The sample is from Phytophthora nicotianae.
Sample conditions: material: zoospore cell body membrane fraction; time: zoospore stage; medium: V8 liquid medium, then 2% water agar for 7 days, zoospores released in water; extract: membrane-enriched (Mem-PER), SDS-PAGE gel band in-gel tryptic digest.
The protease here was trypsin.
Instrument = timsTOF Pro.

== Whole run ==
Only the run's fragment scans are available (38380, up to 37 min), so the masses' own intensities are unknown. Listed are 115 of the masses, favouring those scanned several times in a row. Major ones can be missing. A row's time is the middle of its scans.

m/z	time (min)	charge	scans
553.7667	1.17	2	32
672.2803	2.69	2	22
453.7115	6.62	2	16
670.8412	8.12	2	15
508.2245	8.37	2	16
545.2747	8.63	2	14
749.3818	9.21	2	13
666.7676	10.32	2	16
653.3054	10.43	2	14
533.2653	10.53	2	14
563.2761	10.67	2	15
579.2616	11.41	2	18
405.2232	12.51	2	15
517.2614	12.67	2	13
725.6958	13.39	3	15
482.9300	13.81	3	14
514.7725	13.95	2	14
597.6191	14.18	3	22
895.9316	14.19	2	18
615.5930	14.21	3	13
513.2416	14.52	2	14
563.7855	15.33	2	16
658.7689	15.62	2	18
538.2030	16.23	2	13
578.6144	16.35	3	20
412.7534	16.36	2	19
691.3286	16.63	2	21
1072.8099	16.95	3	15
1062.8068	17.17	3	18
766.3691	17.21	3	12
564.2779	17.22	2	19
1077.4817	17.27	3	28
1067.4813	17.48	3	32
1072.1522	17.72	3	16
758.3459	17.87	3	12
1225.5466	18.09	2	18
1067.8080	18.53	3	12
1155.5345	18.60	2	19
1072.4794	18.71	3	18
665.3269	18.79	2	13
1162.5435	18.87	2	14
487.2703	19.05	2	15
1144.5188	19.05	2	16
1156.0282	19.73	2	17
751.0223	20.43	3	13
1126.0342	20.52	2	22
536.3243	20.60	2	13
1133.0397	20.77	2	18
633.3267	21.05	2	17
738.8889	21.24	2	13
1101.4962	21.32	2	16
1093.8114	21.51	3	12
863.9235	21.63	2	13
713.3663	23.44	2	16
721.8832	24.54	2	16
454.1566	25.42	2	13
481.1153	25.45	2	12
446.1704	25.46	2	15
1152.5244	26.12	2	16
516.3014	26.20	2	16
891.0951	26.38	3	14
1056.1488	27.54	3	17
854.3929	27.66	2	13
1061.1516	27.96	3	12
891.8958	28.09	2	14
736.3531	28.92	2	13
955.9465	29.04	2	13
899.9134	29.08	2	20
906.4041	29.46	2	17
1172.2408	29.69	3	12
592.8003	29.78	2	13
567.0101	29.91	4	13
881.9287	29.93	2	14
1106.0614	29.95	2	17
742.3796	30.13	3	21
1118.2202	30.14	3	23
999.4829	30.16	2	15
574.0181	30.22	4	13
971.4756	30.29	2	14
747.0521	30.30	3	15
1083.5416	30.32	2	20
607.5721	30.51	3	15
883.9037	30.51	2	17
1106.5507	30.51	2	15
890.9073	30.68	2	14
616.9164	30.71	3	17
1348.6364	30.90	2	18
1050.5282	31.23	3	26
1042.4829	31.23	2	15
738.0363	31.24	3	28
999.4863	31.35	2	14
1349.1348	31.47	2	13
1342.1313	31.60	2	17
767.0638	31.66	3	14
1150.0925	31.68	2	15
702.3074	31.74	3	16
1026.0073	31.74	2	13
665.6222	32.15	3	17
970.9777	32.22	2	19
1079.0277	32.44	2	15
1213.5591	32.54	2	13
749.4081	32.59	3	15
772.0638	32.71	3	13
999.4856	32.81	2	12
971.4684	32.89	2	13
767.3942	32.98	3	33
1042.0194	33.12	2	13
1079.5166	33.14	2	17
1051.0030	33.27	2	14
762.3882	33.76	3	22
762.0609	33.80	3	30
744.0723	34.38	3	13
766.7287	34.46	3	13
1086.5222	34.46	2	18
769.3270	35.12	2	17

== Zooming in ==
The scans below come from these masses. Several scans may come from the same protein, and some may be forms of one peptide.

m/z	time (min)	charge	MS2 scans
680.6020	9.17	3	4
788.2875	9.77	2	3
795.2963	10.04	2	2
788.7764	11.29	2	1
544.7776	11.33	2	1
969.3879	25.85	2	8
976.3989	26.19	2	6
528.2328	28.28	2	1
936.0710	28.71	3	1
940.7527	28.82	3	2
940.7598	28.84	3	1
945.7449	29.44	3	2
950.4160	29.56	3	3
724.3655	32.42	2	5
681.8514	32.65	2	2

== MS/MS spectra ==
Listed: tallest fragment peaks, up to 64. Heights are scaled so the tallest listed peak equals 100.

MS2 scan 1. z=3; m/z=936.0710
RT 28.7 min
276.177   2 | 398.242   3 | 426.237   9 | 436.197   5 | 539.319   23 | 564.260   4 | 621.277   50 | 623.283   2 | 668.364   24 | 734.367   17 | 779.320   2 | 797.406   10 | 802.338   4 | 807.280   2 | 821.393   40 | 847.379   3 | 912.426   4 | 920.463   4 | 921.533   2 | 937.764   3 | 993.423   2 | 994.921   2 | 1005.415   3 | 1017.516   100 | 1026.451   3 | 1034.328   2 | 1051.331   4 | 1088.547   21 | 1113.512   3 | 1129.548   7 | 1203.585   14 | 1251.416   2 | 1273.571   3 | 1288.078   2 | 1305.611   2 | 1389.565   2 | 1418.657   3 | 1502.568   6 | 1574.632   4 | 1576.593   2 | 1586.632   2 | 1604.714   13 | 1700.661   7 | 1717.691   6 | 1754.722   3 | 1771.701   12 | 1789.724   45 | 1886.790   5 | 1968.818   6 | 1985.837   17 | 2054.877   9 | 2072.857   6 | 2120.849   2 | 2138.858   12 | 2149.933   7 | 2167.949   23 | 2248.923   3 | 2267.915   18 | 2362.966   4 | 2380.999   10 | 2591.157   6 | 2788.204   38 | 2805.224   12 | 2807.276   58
Call: TNPLLEEDNSC[Carbamidomethyl]DNTDAPVSIGQC[Carbamidomethyl]TR
Posterior probability: 0.90
Labelled peaks: a4 = 398.242; b4 = 426.237; y3 = 436.197; b5 = 539.319; y4 = 564.260; y5 = 621.277; b6 = 668.364; y6 = 734.367; b7 = 797.406; y7 = 821.393; y15^2 = 847.379; b8 = 912.426; y8 = 920.463; y18^2 = 1005.415; y9 = 1017.516; y10 = 1088.547; b10 = 1113.512; y11 = 1203.585; y13 = 1418.657; b14-17 = 1586.632; b15-18 = 1700.661; b16-18 = 1771.701; b16 = 1789.724; b17 = 1886.790; b18-17 = 1968.818; b18 = 1985.837; b19-18 = 2054.877; b19 = 2072.857; y19-18 = 2120.849; y19 = 2138.858; b20-18 = 2167.949; y20 = 2267.915; y21-18 = 2362.966; y21 = 2380.999; y23 = 2591.157

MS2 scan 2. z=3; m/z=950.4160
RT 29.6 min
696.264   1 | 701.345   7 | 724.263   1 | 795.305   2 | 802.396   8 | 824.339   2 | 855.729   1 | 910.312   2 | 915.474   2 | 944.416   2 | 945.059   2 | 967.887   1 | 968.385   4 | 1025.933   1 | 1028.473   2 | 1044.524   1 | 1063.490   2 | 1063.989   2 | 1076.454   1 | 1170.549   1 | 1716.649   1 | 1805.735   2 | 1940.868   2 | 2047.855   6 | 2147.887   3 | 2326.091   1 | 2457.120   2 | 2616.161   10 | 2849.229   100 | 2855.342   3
Call: SFC[Carbamidomethyl]DDVADPVHC[Propionamide]TESAELTPDNLDK
Posterior probability: 0.35
Labelled peaks: a6 = 696.264; y6 = 701.345; b6 = 724.263; b7 = 795.305; y7 = 802.396; b14^2 = 824.339; b8 = 910.312; y8 = 915.474; parent-18^3 = 944.416; b17^2 = 967.887; y9 = 1044.524; y19^2 = 1063.490; y19^2 13C = 1063.989; y21^2 = 1170.549; b15-18 = 1716.649; b16 = 1805.735; b18 = 2047.855; parent = 2849.229

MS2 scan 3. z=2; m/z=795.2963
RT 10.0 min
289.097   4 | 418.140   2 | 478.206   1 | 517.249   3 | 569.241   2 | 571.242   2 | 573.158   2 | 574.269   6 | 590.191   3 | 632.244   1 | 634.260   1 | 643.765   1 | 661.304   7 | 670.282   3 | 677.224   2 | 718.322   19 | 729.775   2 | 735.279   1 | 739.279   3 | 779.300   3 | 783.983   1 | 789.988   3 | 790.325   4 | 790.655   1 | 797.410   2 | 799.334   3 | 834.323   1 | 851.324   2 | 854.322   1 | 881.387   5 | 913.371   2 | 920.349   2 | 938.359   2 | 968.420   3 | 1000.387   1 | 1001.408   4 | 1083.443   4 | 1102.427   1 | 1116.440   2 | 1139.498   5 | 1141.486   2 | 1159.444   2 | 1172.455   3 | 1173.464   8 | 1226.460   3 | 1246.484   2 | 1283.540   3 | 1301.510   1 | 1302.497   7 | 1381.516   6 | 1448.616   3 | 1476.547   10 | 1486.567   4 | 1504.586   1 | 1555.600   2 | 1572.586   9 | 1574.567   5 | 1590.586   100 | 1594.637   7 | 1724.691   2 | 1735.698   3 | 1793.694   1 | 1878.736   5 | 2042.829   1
Call: NC[Propionamide]EGDSDQTC[Carbamidomethyl]DFK
Posterior probability: 0.40
Labelled peaks: b2 = 289.097; b3 = 418.140; y4 = 569.241; b5-17 = 573.158; b5 = 590.191; y5 = 670.282; b6 = 677.224; y12-17^2 = 729.775; y7 = 913.371; y8 = 1000.387; y10 = 1172.455; y11 = 1301.510

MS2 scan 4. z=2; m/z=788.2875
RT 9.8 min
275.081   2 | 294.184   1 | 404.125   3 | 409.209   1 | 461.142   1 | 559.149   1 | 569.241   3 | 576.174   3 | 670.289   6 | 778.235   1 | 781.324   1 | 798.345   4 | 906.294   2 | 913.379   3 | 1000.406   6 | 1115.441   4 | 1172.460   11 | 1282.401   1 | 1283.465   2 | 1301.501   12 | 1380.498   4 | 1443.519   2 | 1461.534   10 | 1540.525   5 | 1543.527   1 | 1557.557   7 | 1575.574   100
Call: NC[Carbamidomethyl]EGDSDQTC[Carbamidomethyl]DFK
Posterior probability: 0.99
Labelled peaks: b2 = 275.081; y2 = 294.184; b3 = 404.125; y3 = 409.209; b4 = 461.142; b5-17 = 559.149; y4 = 569.241; b5 = 576.174; y5 = 670.289; b7 = 778.235; y6-17 = 781.324; y6 = 798.345; b8 = 906.294; y7 = 913.379; y8 = 1000.406; y9 = 1115.441; y10 = 1172.460; b11 = 1282.401; y11 = 1301.501; y12-18 = 1443.519; y12 = 1461.534; parent = 1575.574

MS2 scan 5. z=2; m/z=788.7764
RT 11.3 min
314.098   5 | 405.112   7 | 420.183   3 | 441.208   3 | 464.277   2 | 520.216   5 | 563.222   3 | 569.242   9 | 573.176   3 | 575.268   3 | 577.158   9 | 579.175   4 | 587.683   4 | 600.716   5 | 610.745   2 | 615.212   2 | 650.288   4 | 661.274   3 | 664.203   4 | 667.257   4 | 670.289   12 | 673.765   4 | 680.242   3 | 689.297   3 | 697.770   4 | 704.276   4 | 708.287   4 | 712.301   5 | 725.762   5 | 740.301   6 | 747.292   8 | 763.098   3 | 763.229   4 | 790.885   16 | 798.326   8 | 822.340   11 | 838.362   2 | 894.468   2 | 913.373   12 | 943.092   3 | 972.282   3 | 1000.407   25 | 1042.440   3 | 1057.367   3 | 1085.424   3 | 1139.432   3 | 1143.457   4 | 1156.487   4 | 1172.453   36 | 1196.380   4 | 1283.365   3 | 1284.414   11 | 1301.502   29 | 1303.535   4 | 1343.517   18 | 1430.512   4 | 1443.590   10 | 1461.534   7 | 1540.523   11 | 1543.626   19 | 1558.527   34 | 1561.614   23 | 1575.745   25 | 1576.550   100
Compared with scan 4, the neutral mass is about 0.98 Da heavier. Recurring here: scan 4's y4, y5, y7, y8, y10, y11 and y12. Shifted by that mass: scan 4's b3 to 405.112, b5 to 577.158.
Call: N[Deamidated]C[Carbamidomethyl]EGDSDQTC[Carbamidomethyl]DFK
Posterior probability: 0.99
Labelled peaks: b3 = 405.112; y4 = 569.242; b5 = 577.158; y5 = 670.289; y7 = 913.373; y8 = 1000.407; y10 = 1172.453; y11 = 1301.502; y12 = 1461.534; parent = 1576.550

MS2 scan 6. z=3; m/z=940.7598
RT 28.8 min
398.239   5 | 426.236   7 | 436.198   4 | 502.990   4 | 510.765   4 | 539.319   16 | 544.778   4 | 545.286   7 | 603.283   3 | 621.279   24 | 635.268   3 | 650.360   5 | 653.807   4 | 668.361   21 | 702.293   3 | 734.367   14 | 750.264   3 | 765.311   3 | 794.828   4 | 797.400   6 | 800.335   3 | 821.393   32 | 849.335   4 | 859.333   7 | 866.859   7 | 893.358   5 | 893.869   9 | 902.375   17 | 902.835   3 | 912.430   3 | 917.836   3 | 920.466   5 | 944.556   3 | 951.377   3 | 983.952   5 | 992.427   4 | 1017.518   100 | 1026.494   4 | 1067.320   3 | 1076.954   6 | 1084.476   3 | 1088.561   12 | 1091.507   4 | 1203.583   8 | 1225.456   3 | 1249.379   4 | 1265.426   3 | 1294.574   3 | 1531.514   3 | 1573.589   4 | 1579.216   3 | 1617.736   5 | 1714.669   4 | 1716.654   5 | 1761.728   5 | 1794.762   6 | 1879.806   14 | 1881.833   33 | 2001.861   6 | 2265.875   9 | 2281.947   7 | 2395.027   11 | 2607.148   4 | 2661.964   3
Against scan 1, this peptide measures about 14.07 Da heavier. Shared peaks include scan 1's y3, y5, y6, y7, y8, y9, y10 and y11. Shifted by that mass: that scan's y20 to 2281.947, y21 to 2395.027.
Call: TNPLLEEDNSC[Propionamide]DNTDAPVSIGQC[Carbamidomethyl]TR
Posterior probability: 0.70
Labelled peaks: a4 = 398.239; b4 = 426.236; y3 = 436.198; b5 = 539.319; y10^2 = 544.778; y5 = 621.279; b6-18 = 650.360; b6 = 668.361; y6 = 734.367; b7 = 797.400; y7 = 821.393; b8 = 912.430; y8 = 920.466; y9 = 1017.518; b9 = 1026.494; y19^2 = 1076.954; y10 = 1088.561; y11 = 1203.583; y23-17^2 = 1294.574; b15-18 = 1714.669; y16 = 1794.762; y20 = 2281.947; y21 = 2395.027

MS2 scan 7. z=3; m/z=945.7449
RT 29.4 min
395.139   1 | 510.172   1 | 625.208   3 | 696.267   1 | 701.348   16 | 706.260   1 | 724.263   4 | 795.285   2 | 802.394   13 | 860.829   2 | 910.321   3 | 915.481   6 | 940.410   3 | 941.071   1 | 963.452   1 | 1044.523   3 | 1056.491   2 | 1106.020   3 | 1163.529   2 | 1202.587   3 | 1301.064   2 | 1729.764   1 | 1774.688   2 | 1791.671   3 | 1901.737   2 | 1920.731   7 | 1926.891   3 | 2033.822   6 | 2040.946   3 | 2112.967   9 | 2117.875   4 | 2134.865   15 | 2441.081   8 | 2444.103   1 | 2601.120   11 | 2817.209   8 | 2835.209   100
Call: SFC[Carbamidomethyl]DDVADPVHC[Carbamidomethyl]TESAELTPDNLDK
Posterior probability: 0.99
Labelled peaks: b3 = 395.139; b4 = 510.172; a6 = 696.267; y6 = 701.348; b6-18 = 706.260; b6 = 724.263; b7 = 795.285; y7 = 802.394; b15^2 = 860.829; b8 = 910.321; y8 = 915.481; y17^2 = 963.452; y9 = 1044.523; y19^2 = 1056.491; y20^2 = 1106.020; y21^2 = 1163.529; y11 = 1202.587; y23^2 = 1301.064; y15 = 1729.764; b16 = 1791.671; b17 = 1920.731; b18 = 2033.822; y18 = 2040.946; b19 = 2134.865; y22 = 2441.081; y23 = 2601.120; parent = 2835.209

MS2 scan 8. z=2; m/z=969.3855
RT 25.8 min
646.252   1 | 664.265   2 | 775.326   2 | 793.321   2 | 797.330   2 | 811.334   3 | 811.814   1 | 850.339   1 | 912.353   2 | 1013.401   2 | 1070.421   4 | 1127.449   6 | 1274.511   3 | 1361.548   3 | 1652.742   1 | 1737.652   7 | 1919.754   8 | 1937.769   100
Call: SLDC[Carbamidomethyl]TSFGGTDGEC[Carbamidomethyl]EFR
Posterior probability: 0.99
Labelled peaks: b6-18 = 646.252; b6 = 664.265; b7-18 = 793.321; y6 = 797.330; b7 = 811.334; y14^2 = 811.814; b8-18 = 850.339; y7 = 912.353; y8 = 1013.401; y9 = 1070.421; y10 = 1127.449; y11 = 1274.511; y12 = 1361.548; y15 = 1737.652; parent = 1937.769

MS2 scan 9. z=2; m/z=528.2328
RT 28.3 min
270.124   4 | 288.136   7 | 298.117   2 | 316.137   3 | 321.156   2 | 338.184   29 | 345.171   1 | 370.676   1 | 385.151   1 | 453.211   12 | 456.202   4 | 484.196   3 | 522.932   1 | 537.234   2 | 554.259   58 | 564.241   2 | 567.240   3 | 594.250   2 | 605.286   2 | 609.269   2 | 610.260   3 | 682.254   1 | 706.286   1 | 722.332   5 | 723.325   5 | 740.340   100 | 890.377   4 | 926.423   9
Call: EWWTDYR
Posterior probability: 0.99
Labelled peaks: a2 = 288.136; b2-18 = 298.117; y2-17 = 321.156; y2 = 338.184; y5^2 = 370.676; y3 = 453.211; b3-18 = 484.196; y4-17 = 537.234; y4 = 554.259; y5-18 = 722.332; y5 = 740.340; y6 = 926.423

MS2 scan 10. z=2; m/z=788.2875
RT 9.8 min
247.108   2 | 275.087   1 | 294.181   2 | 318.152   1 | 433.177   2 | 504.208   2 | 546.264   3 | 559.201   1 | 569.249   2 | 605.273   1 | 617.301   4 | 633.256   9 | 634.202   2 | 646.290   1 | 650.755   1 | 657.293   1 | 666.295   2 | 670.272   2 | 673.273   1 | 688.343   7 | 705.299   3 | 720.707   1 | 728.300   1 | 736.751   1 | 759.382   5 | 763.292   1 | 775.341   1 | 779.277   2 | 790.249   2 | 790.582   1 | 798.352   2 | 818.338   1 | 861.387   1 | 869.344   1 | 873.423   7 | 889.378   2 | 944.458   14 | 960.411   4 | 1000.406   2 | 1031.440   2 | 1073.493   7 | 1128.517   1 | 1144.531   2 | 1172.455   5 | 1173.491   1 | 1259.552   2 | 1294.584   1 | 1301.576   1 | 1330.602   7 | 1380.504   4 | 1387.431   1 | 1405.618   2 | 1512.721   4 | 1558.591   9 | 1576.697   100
The same precursor as scan 4 and at about the same time. Recurring here: scan 4's y2, y4, y6, y8 and y10.
Call: NC[Carbamidomethyl]EGDSDQTC[Carbamidomethyl]DFK
Posterior probability: 0.90
Labelled peaks: y2 = 294.181; y4 = 569.249; parent-18^2 = 779.277; y6 = 798.352; y8 = 1000.406; y10 = 1172.455

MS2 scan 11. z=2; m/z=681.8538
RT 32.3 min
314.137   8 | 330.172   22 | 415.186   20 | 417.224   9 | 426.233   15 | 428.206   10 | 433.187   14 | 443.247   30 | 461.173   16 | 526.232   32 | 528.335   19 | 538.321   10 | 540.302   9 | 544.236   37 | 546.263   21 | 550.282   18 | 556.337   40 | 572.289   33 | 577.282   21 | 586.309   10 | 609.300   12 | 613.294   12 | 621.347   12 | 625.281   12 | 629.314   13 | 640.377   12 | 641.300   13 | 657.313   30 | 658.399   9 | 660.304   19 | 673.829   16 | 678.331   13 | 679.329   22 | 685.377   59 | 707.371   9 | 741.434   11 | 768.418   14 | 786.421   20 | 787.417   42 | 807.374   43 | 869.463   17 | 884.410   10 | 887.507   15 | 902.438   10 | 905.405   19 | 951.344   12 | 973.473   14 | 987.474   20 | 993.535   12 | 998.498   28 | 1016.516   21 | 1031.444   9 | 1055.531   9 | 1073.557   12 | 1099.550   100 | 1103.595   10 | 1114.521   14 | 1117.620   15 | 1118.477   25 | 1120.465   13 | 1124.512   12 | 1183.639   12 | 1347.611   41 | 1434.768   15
Call: LSELIETTETLN
Posterior probability: 0.99
Labelled peaks: b3 = 330.172; b4 = 443.247; b5-18 = 538.321; b5 = 556.337; y5 = 577.282; y6 = 678.331; b6 = 685.377; b7-18 = 768.418; b7 = 786.421; y7 = 807.374; b8-18 = 869.463; y8-18 = 902.438; b9-18 = 998.498; b9 = 1016.516; b10-18 = 1099.550

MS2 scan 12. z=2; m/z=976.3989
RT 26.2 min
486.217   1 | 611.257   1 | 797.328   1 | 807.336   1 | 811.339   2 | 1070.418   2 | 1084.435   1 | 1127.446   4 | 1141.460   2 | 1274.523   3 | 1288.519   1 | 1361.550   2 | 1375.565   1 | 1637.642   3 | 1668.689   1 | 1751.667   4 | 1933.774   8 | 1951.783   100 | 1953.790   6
Call: SLD[Methyl]C[Carbamidomethyl]TSFGGTDGEC[Carbamidomethyl]EFR
Posterior probability: 0.25
Other contenders: SLDC[Carbamidomethyl]TSFGGTD[Methyl]GEC[Carbamidomethyl]EFR (0.05)
Positional isomers that this scan does not fully resolve.
Labelled peaks for the leading candidate: y4 = 611.257; y6 = 797.328; b7-18 = 807.336; y9 = 1070.418; y10 = 1127.446; y11 = 1274.523; y12 = 1361.550; y15 = 1751.667; parent = 1951.783

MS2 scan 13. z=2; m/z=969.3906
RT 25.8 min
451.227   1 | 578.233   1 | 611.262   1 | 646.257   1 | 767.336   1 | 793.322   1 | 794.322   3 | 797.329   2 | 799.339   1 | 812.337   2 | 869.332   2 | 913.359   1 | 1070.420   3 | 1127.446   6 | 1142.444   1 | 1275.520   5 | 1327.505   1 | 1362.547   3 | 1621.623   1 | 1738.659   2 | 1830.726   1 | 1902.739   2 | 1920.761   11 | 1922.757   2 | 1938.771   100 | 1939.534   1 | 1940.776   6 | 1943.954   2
Same precursor as scan 8 and at about the same time. Recurring here: scan 8's y6, y9 and y10.
Call: SLDC[Carbamidomethyl]TSFGGTDGEC[Carbamidomethyl]EFR
Posterior probability: 0.90
Labelled peaks: y3 = 451.227; y4 = 611.262; b6-18 = 646.257; b7-18 = 793.322; y6 = 797.329; y15^2 = 869.332; y9 = 1070.420; y10 = 1127.446; b13 = 1327.505

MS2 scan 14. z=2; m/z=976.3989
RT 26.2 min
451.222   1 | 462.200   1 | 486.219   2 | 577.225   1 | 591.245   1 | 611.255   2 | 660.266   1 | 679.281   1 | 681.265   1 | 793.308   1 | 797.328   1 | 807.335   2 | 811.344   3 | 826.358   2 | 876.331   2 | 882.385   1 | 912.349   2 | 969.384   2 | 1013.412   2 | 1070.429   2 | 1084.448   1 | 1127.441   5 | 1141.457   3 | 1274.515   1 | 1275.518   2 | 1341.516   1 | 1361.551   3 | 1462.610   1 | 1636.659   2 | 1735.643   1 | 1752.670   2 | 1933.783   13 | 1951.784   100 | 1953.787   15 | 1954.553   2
Relative to scan 13, the neutral mass is about 14.02 Da heavier. Shared peaks include scan 13's y3, y4, y6, y9 and y10. Shifted by that mass, divided by the ion's charge: scan 13's b13 to 1341.516, y15^2 to 876.331.
Call: SLDC[Propionamide]TSFGGTDGEC[Carbamidomethyl]EFR
Posterior probability: 0.90
Labelled peaks: y3 = 451.222; b5 = 591.245; y4 = 611.255; b6-18 = 660.266; y12^2 = 681.265; y6 = 797.328; b7-18 = 807.335; y15^2 = 876.331; y7 = 912.349; y8 = 1013.412; y9 = 1070.429; y10 = 1127.441; y11 = 1274.515; y11 13C = 1275.518; b13 = 1341.516; y12 = 1361.551; y13 = 1462.610; y14 = 1636.659; parent = 1951.784

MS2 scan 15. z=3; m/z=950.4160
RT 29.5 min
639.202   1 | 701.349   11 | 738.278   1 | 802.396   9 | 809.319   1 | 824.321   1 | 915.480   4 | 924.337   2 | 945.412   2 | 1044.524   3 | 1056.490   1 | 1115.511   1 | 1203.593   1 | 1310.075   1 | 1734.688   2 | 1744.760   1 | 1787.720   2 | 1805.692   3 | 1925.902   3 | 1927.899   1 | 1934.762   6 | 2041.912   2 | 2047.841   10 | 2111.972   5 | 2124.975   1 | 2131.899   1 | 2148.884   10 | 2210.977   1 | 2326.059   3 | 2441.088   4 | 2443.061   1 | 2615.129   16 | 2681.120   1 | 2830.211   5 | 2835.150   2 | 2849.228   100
Against scan 7, the neutral mass is about 14.01 Da heavier. Recurring here: that scan's y6, y7, y8, y9, y19^2 and y22. Shifted by that mass: scan 7's b6 to 738.278, b8 to 924.337, b16 to 1805.692, b17 to 1934.762, b18 to 2047.841.
Call: SFC[Propionamide]DDVADPVHC[Carbamidomethyl]TESAELTPDNLDK
Posterior probability: 0.85
Labelled peaks: b5 = 639.202; y6 = 701.349; b6 = 738.278; y7 = 802.396; b7 = 809.319; b14^2 = 824.321; y8 = 915.480; b8 = 924.337; y9 = 1044.524; y19^2 = 1056.490; b15 = 1734.688; b16-18 = 1787.720; b16 = 1805.692; y17 = 1925.902; b17 = 1934.762; b18 = 2047.841; y19 = 2111.972; b19 = 2148.884; y21 = 2326.059; y22 = 2441.088; y23 = 2615.129; parent = 2849.228

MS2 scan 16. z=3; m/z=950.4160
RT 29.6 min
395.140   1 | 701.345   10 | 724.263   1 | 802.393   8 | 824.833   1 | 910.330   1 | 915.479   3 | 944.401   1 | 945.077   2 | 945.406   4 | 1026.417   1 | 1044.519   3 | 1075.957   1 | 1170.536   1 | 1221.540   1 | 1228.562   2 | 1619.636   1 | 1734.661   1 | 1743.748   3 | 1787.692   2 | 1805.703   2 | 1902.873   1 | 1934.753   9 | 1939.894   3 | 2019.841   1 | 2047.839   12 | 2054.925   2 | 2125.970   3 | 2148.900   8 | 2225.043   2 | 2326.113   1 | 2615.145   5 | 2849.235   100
Against scan 7, the neutral mass is about 14.01 Da heavier. Recurring here: that scan's b3, b6, b8, y6, y7, y8 and y9. Shifted by that mass: that scan's b16 to 1805.703, b17 to 1934.753, b18 to 2047.839, b19 to 2148.900, y18 to 2054.925.
Call: SFC[Carbamidomethyl]DDVADPVHC[Carbamidomethyl]TE[Methyl]SAELTPDNLDK
Posterior probability: 0.80
Labelled peaks: b3 = 395.140; y6 = 701.345; b6 = 724.263; y7 = 802.393; b8 = 910.330; y8 = 915.479; parent-18^3 = 944.401; y9 = 1044.519; y21^2 = 1170.536; b15 = 1734.661; b16-18 = 1787.692; b16 = 1805.703; b17 = 1934.753; y17 = 1939.894; a18 = 2019.841; b18 = 2047.839; y18 = 2054.925; y19 = 2125.970; b19 = 2148.900; y20 = 2225.043; y23 = 2615.145; parent = 2849.235

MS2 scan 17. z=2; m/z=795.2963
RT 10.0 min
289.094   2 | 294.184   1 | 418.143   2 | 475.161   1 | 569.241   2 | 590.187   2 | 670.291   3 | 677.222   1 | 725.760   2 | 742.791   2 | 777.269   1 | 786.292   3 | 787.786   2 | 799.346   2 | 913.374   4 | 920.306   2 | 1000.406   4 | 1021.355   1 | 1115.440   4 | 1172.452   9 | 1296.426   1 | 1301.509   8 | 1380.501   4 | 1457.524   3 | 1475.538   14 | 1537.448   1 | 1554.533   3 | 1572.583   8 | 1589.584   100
Relative to scan 4, the neutral mass is about 14.02 Da heavier. Recurring here: that scan's y2, y4, y5, y7, y8, y9, y10 and y11. Shifted by that mass: that scan's b2 to 289.094, b3 to 418.143, b4 to 475.161, b5 to 590.187, b8 to 920.306.
Call: NC[Propionamide]EGDSDQTC[Carbamidomethyl]DFK
Posterior probability: 0.90
Labelled peaks: b2 = 289.094; y2 = 294.184; b3 = 418.143; b4 = 475.161; y4 = 569.241; b5 = 590.187; y5 = 670.291; b6 = 677.222; parent-18^2 = 786.292; y7 = 913.374; b8 = 920.306; y8 = 1000.406; b9 = 1021.355; y9 = 1115.440; y10 = 1172.452; b11 = 1296.426; y11 = 1301.509; y12-18 = 1457.524; y12 = 1475.538; parent = 1589.584

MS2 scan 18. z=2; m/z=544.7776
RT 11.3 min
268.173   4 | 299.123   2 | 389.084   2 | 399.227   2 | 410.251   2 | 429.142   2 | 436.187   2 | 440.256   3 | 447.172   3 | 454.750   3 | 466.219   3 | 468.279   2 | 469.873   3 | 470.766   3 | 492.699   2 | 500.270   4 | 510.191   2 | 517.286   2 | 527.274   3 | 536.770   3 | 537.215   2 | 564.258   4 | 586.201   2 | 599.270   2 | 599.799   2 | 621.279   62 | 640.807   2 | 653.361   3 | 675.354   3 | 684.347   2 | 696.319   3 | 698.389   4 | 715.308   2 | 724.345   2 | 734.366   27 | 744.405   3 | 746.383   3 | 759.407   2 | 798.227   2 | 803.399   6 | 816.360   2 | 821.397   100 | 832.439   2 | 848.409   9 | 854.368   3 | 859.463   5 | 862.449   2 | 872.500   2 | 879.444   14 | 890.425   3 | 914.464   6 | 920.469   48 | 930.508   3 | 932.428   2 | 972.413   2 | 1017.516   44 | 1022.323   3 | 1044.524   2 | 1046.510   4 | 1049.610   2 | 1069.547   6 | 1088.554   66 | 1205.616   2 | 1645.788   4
Relative to scan 1, the neutral mass is about 1717.65 Da lighter. Recurring here: scan 1's y4, y5, y6, y7, y8 and y9.
Call: APVSIGQC[Carbamidomethyl]TR
Posterior probability: 0.99
Labelled peaks: b5 = 468.279; y4 = 564.258; y5 = 621.279; b7 = 653.361; y6 = 734.366; y7 = 821.397; y8 = 920.469; y9 = 1017.516; parent = 1088.554

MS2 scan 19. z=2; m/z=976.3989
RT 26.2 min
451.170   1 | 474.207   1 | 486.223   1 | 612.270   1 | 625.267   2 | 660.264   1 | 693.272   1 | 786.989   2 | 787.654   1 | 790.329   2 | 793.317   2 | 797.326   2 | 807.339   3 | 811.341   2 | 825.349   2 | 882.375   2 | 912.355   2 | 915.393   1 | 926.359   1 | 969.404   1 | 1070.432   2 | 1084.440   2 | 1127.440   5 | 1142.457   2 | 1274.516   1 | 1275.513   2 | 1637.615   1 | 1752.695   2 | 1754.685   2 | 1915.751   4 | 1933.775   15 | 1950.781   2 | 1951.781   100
Call: no reliable match

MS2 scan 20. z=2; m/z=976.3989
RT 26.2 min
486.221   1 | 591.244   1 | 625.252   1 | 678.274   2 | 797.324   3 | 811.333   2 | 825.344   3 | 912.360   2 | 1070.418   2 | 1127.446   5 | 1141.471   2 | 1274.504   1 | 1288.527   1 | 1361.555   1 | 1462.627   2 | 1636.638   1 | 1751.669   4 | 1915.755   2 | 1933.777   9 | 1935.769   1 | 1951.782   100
The same precursor as scan 14 and at about the same time. Recurring here: that scan's b5, y6, y7, y9, y10, y11, y12 and y14.
Call: SLDC[Propionamide]TSFGGTDGEC[Carbamidomethyl]EFR
Posterior probability: 0.75
Labelled peaks: b5 = 591.244; b6 = 678.274; y6 = 797.324; b7 = 825.344; y7 = 912.360; y9 = 1070.418; y10 = 1127.446; y11 = 1274.504; y12 = 1361.555; y14 = 1636.638; y15 = 1751.669; parent = 1951.782

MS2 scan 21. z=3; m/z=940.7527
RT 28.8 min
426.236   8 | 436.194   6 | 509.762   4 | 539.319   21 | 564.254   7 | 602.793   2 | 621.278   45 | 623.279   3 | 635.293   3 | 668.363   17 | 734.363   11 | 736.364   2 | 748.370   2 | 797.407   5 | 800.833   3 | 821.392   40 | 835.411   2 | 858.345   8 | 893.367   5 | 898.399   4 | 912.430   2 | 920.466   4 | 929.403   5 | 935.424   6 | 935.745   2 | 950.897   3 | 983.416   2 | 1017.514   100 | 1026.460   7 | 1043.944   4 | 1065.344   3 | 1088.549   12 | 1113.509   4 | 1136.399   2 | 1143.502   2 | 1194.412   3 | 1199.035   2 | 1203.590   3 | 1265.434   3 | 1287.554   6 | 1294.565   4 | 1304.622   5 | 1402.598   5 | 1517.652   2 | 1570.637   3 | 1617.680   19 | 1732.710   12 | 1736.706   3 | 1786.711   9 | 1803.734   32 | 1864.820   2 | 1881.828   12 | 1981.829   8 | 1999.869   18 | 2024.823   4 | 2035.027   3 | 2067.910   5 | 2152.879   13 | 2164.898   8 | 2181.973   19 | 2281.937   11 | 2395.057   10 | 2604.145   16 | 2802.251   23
Against scan 1, the neutral mass is about 14.05 Da heavier. Shared peaks include scan 1's y4, y5, y6, y7, y8, y9, y10 and y11. Shifted by that mass: scan 1's b16 to 1803.734, b18 to 1999.869, y19 to 2152.879, y20 to 2281.937, y21 to 2395.057.
Call: TNPLLEEDNSC[Propionamide]DNTDAPVSIGQC[Carbamidomethyl]TR
Posterior probability: 0.90
Labelled peaks: b4 = 426.236; y3 = 436.194; b5 = 539.319; y4 = 564.254; y5 = 621.278; b6 = 668.363; y6 = 734.363; b7 = 797.407; y7 = 821.392; b8 = 912.430; y8 = 920.466; y9 = 1017.514; b9 = 1026.460; y10 = 1088.549; b10 = 1113.509; y11 = 1203.590; b11 = 1287.554; y23-17^2 = 1294.565; y12 = 1304.622; b12 = 1402.598; b14 = 1617.680; b15 = 1732.710; b16-17 = 1786.711; b16 = 1803.734; b18-18 = 1981.829; b18 = 1999.869; y19 = 2152.879; b20-18 = 2181.973; y20 = 2281.937; y21 = 2395.057

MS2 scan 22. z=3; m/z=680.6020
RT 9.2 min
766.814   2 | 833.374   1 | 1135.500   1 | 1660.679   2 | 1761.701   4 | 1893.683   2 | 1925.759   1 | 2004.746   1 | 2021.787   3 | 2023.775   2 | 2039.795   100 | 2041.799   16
Call: DYTEHDC[Carbamidomethyl]SQAHQC[Carbamidomethyl]FNK
Posterior probability: 0.90
Labelled peaks: y6 = 833.374; y13 = 1660.679; y14 = 1761.701; b15 = 1893.683; parent = 2039.795

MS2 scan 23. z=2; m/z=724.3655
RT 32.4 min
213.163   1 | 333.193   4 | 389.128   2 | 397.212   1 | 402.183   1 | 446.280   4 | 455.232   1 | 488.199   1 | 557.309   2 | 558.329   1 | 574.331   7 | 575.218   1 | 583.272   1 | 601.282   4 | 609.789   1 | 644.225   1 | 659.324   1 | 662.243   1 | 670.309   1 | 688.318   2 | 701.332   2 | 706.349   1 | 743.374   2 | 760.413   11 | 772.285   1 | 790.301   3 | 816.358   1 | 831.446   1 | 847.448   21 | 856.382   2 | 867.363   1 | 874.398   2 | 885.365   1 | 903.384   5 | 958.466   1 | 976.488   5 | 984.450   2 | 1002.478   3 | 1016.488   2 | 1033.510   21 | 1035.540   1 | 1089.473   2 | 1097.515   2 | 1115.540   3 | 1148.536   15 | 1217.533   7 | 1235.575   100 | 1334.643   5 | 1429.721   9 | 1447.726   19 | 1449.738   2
Call: LVSDGESWQLWK
Posterior probability: 0.99
Labelled peaks: b2 = 213.163; y2 = 333.193; b4-18 = 397.212; y3 = 446.280; y4-17 = 557.309; y4 = 574.331; b6-18 = 583.272; b6 = 601.282; b7-18 = 670.309; b7 = 688.318; y5 = 760.413; y6 = 847.448; b8-18 = 856.382; b8 = 874.398; y7-18 = 958.466; y7 = 976.488; b9-18 = 984.450; y8-17 = 1016.488; y8 = 1033.510; b10-18 = 1097.515; b10 = 1115.540; y9 = 1148.536; y10 = 1235.575; y11 = 1334.643; parent = 1447.726

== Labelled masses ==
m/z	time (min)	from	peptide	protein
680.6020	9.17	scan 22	DYTEHDC[Carbamidomethyl]SQAHQC[Carbamidomethyl]FNK	Uncharacterized protein (A0A0W8BWV4)
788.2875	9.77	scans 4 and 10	NC[Carbamidomethyl]EGDSDQTC[Carbamidomethyl]DFK	Uncharacterized protein (A0A0W8BWV4)
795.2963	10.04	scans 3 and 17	NC[Propionamide]EGDSDQTC[Carbamidomethyl]DFK	Uncharacterized protein (A0A0W8BWV4)
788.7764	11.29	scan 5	N[Deamidated]C[Carbamidomethyl]EGDSDQTC[Carbamidomethyl]DFK	Uncharacterized protein (A0A0W8BWV4)
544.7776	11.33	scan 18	APVSIGQC[Carbamidomethyl]TR	Uncharacterized protein (A0A0W8BWV4)
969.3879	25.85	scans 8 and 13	SLDC[Carbamidomethyl]TSFGGTDGEC[Carbamidomethyl]EFR	Uncharacterized protein (A0A0W8BWV4)
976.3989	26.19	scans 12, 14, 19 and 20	SLDC[Propionamide]TSFGGTDGEC[Carbamidomethyl]EFR	Uncharacterized protein (A0A0W8BWV4)
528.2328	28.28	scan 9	EWWTDYR	Uncharacterized protein (A0A0W8BWV4)
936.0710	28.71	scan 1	TNPLLEEDNSC[Carbamidomethyl]DNTDAPVSIGQC[Carbamidomethyl]TR	Uncharacterized protein (A0A0W8BWV4)
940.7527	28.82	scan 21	TNPLLEEDNSC[Propionamide]DNTDAPVSIGQC[Carbamidomethyl]TR	Uncharacterized protein (A0A0W8BWV4)
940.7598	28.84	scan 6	TNPLLEEDNSC[Propionamide]DNTDAPVSIGQC[Carbamidomethyl]TR (uncertain)	Uncharacterized protein (A0A0W8BWV4), if the peptide is right
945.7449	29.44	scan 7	SFC[Carbamidomethyl]DDVADPVHC[Carbamidomethyl]TESAELTPDNLDK	Uncharacterized protein (A0A0W8BWV4)
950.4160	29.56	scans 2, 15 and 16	SFC[Propionamide]DDVADPVHC[Carbamidomethyl]TESAELTPDNLDK	Uncharacterized protein (A0A0W8BWV4)
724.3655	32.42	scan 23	LVSDGESWQLWK	Uncharacterized protein (A0A0W8BWV4)
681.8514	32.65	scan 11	LSELIETTETLN	Uncharacterized protein (A0A0W8BWV4)

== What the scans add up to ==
- Scans 1, 4, 5, 7, 8, 9, 10, 11, 13, 14, 15, 17, 18, 21, 22 and 23: 9 peptides of Uncharacterized protein (AM587_10009987, A0A0W8BWV4). These scans cover residues 530-554, 594-609, 624-648, 658-664, 673-685, 731-747, 750-761 and 781-792 of its 1125 residues. Scans 2, 3, 6, 12, 16 and 20 may belong here too.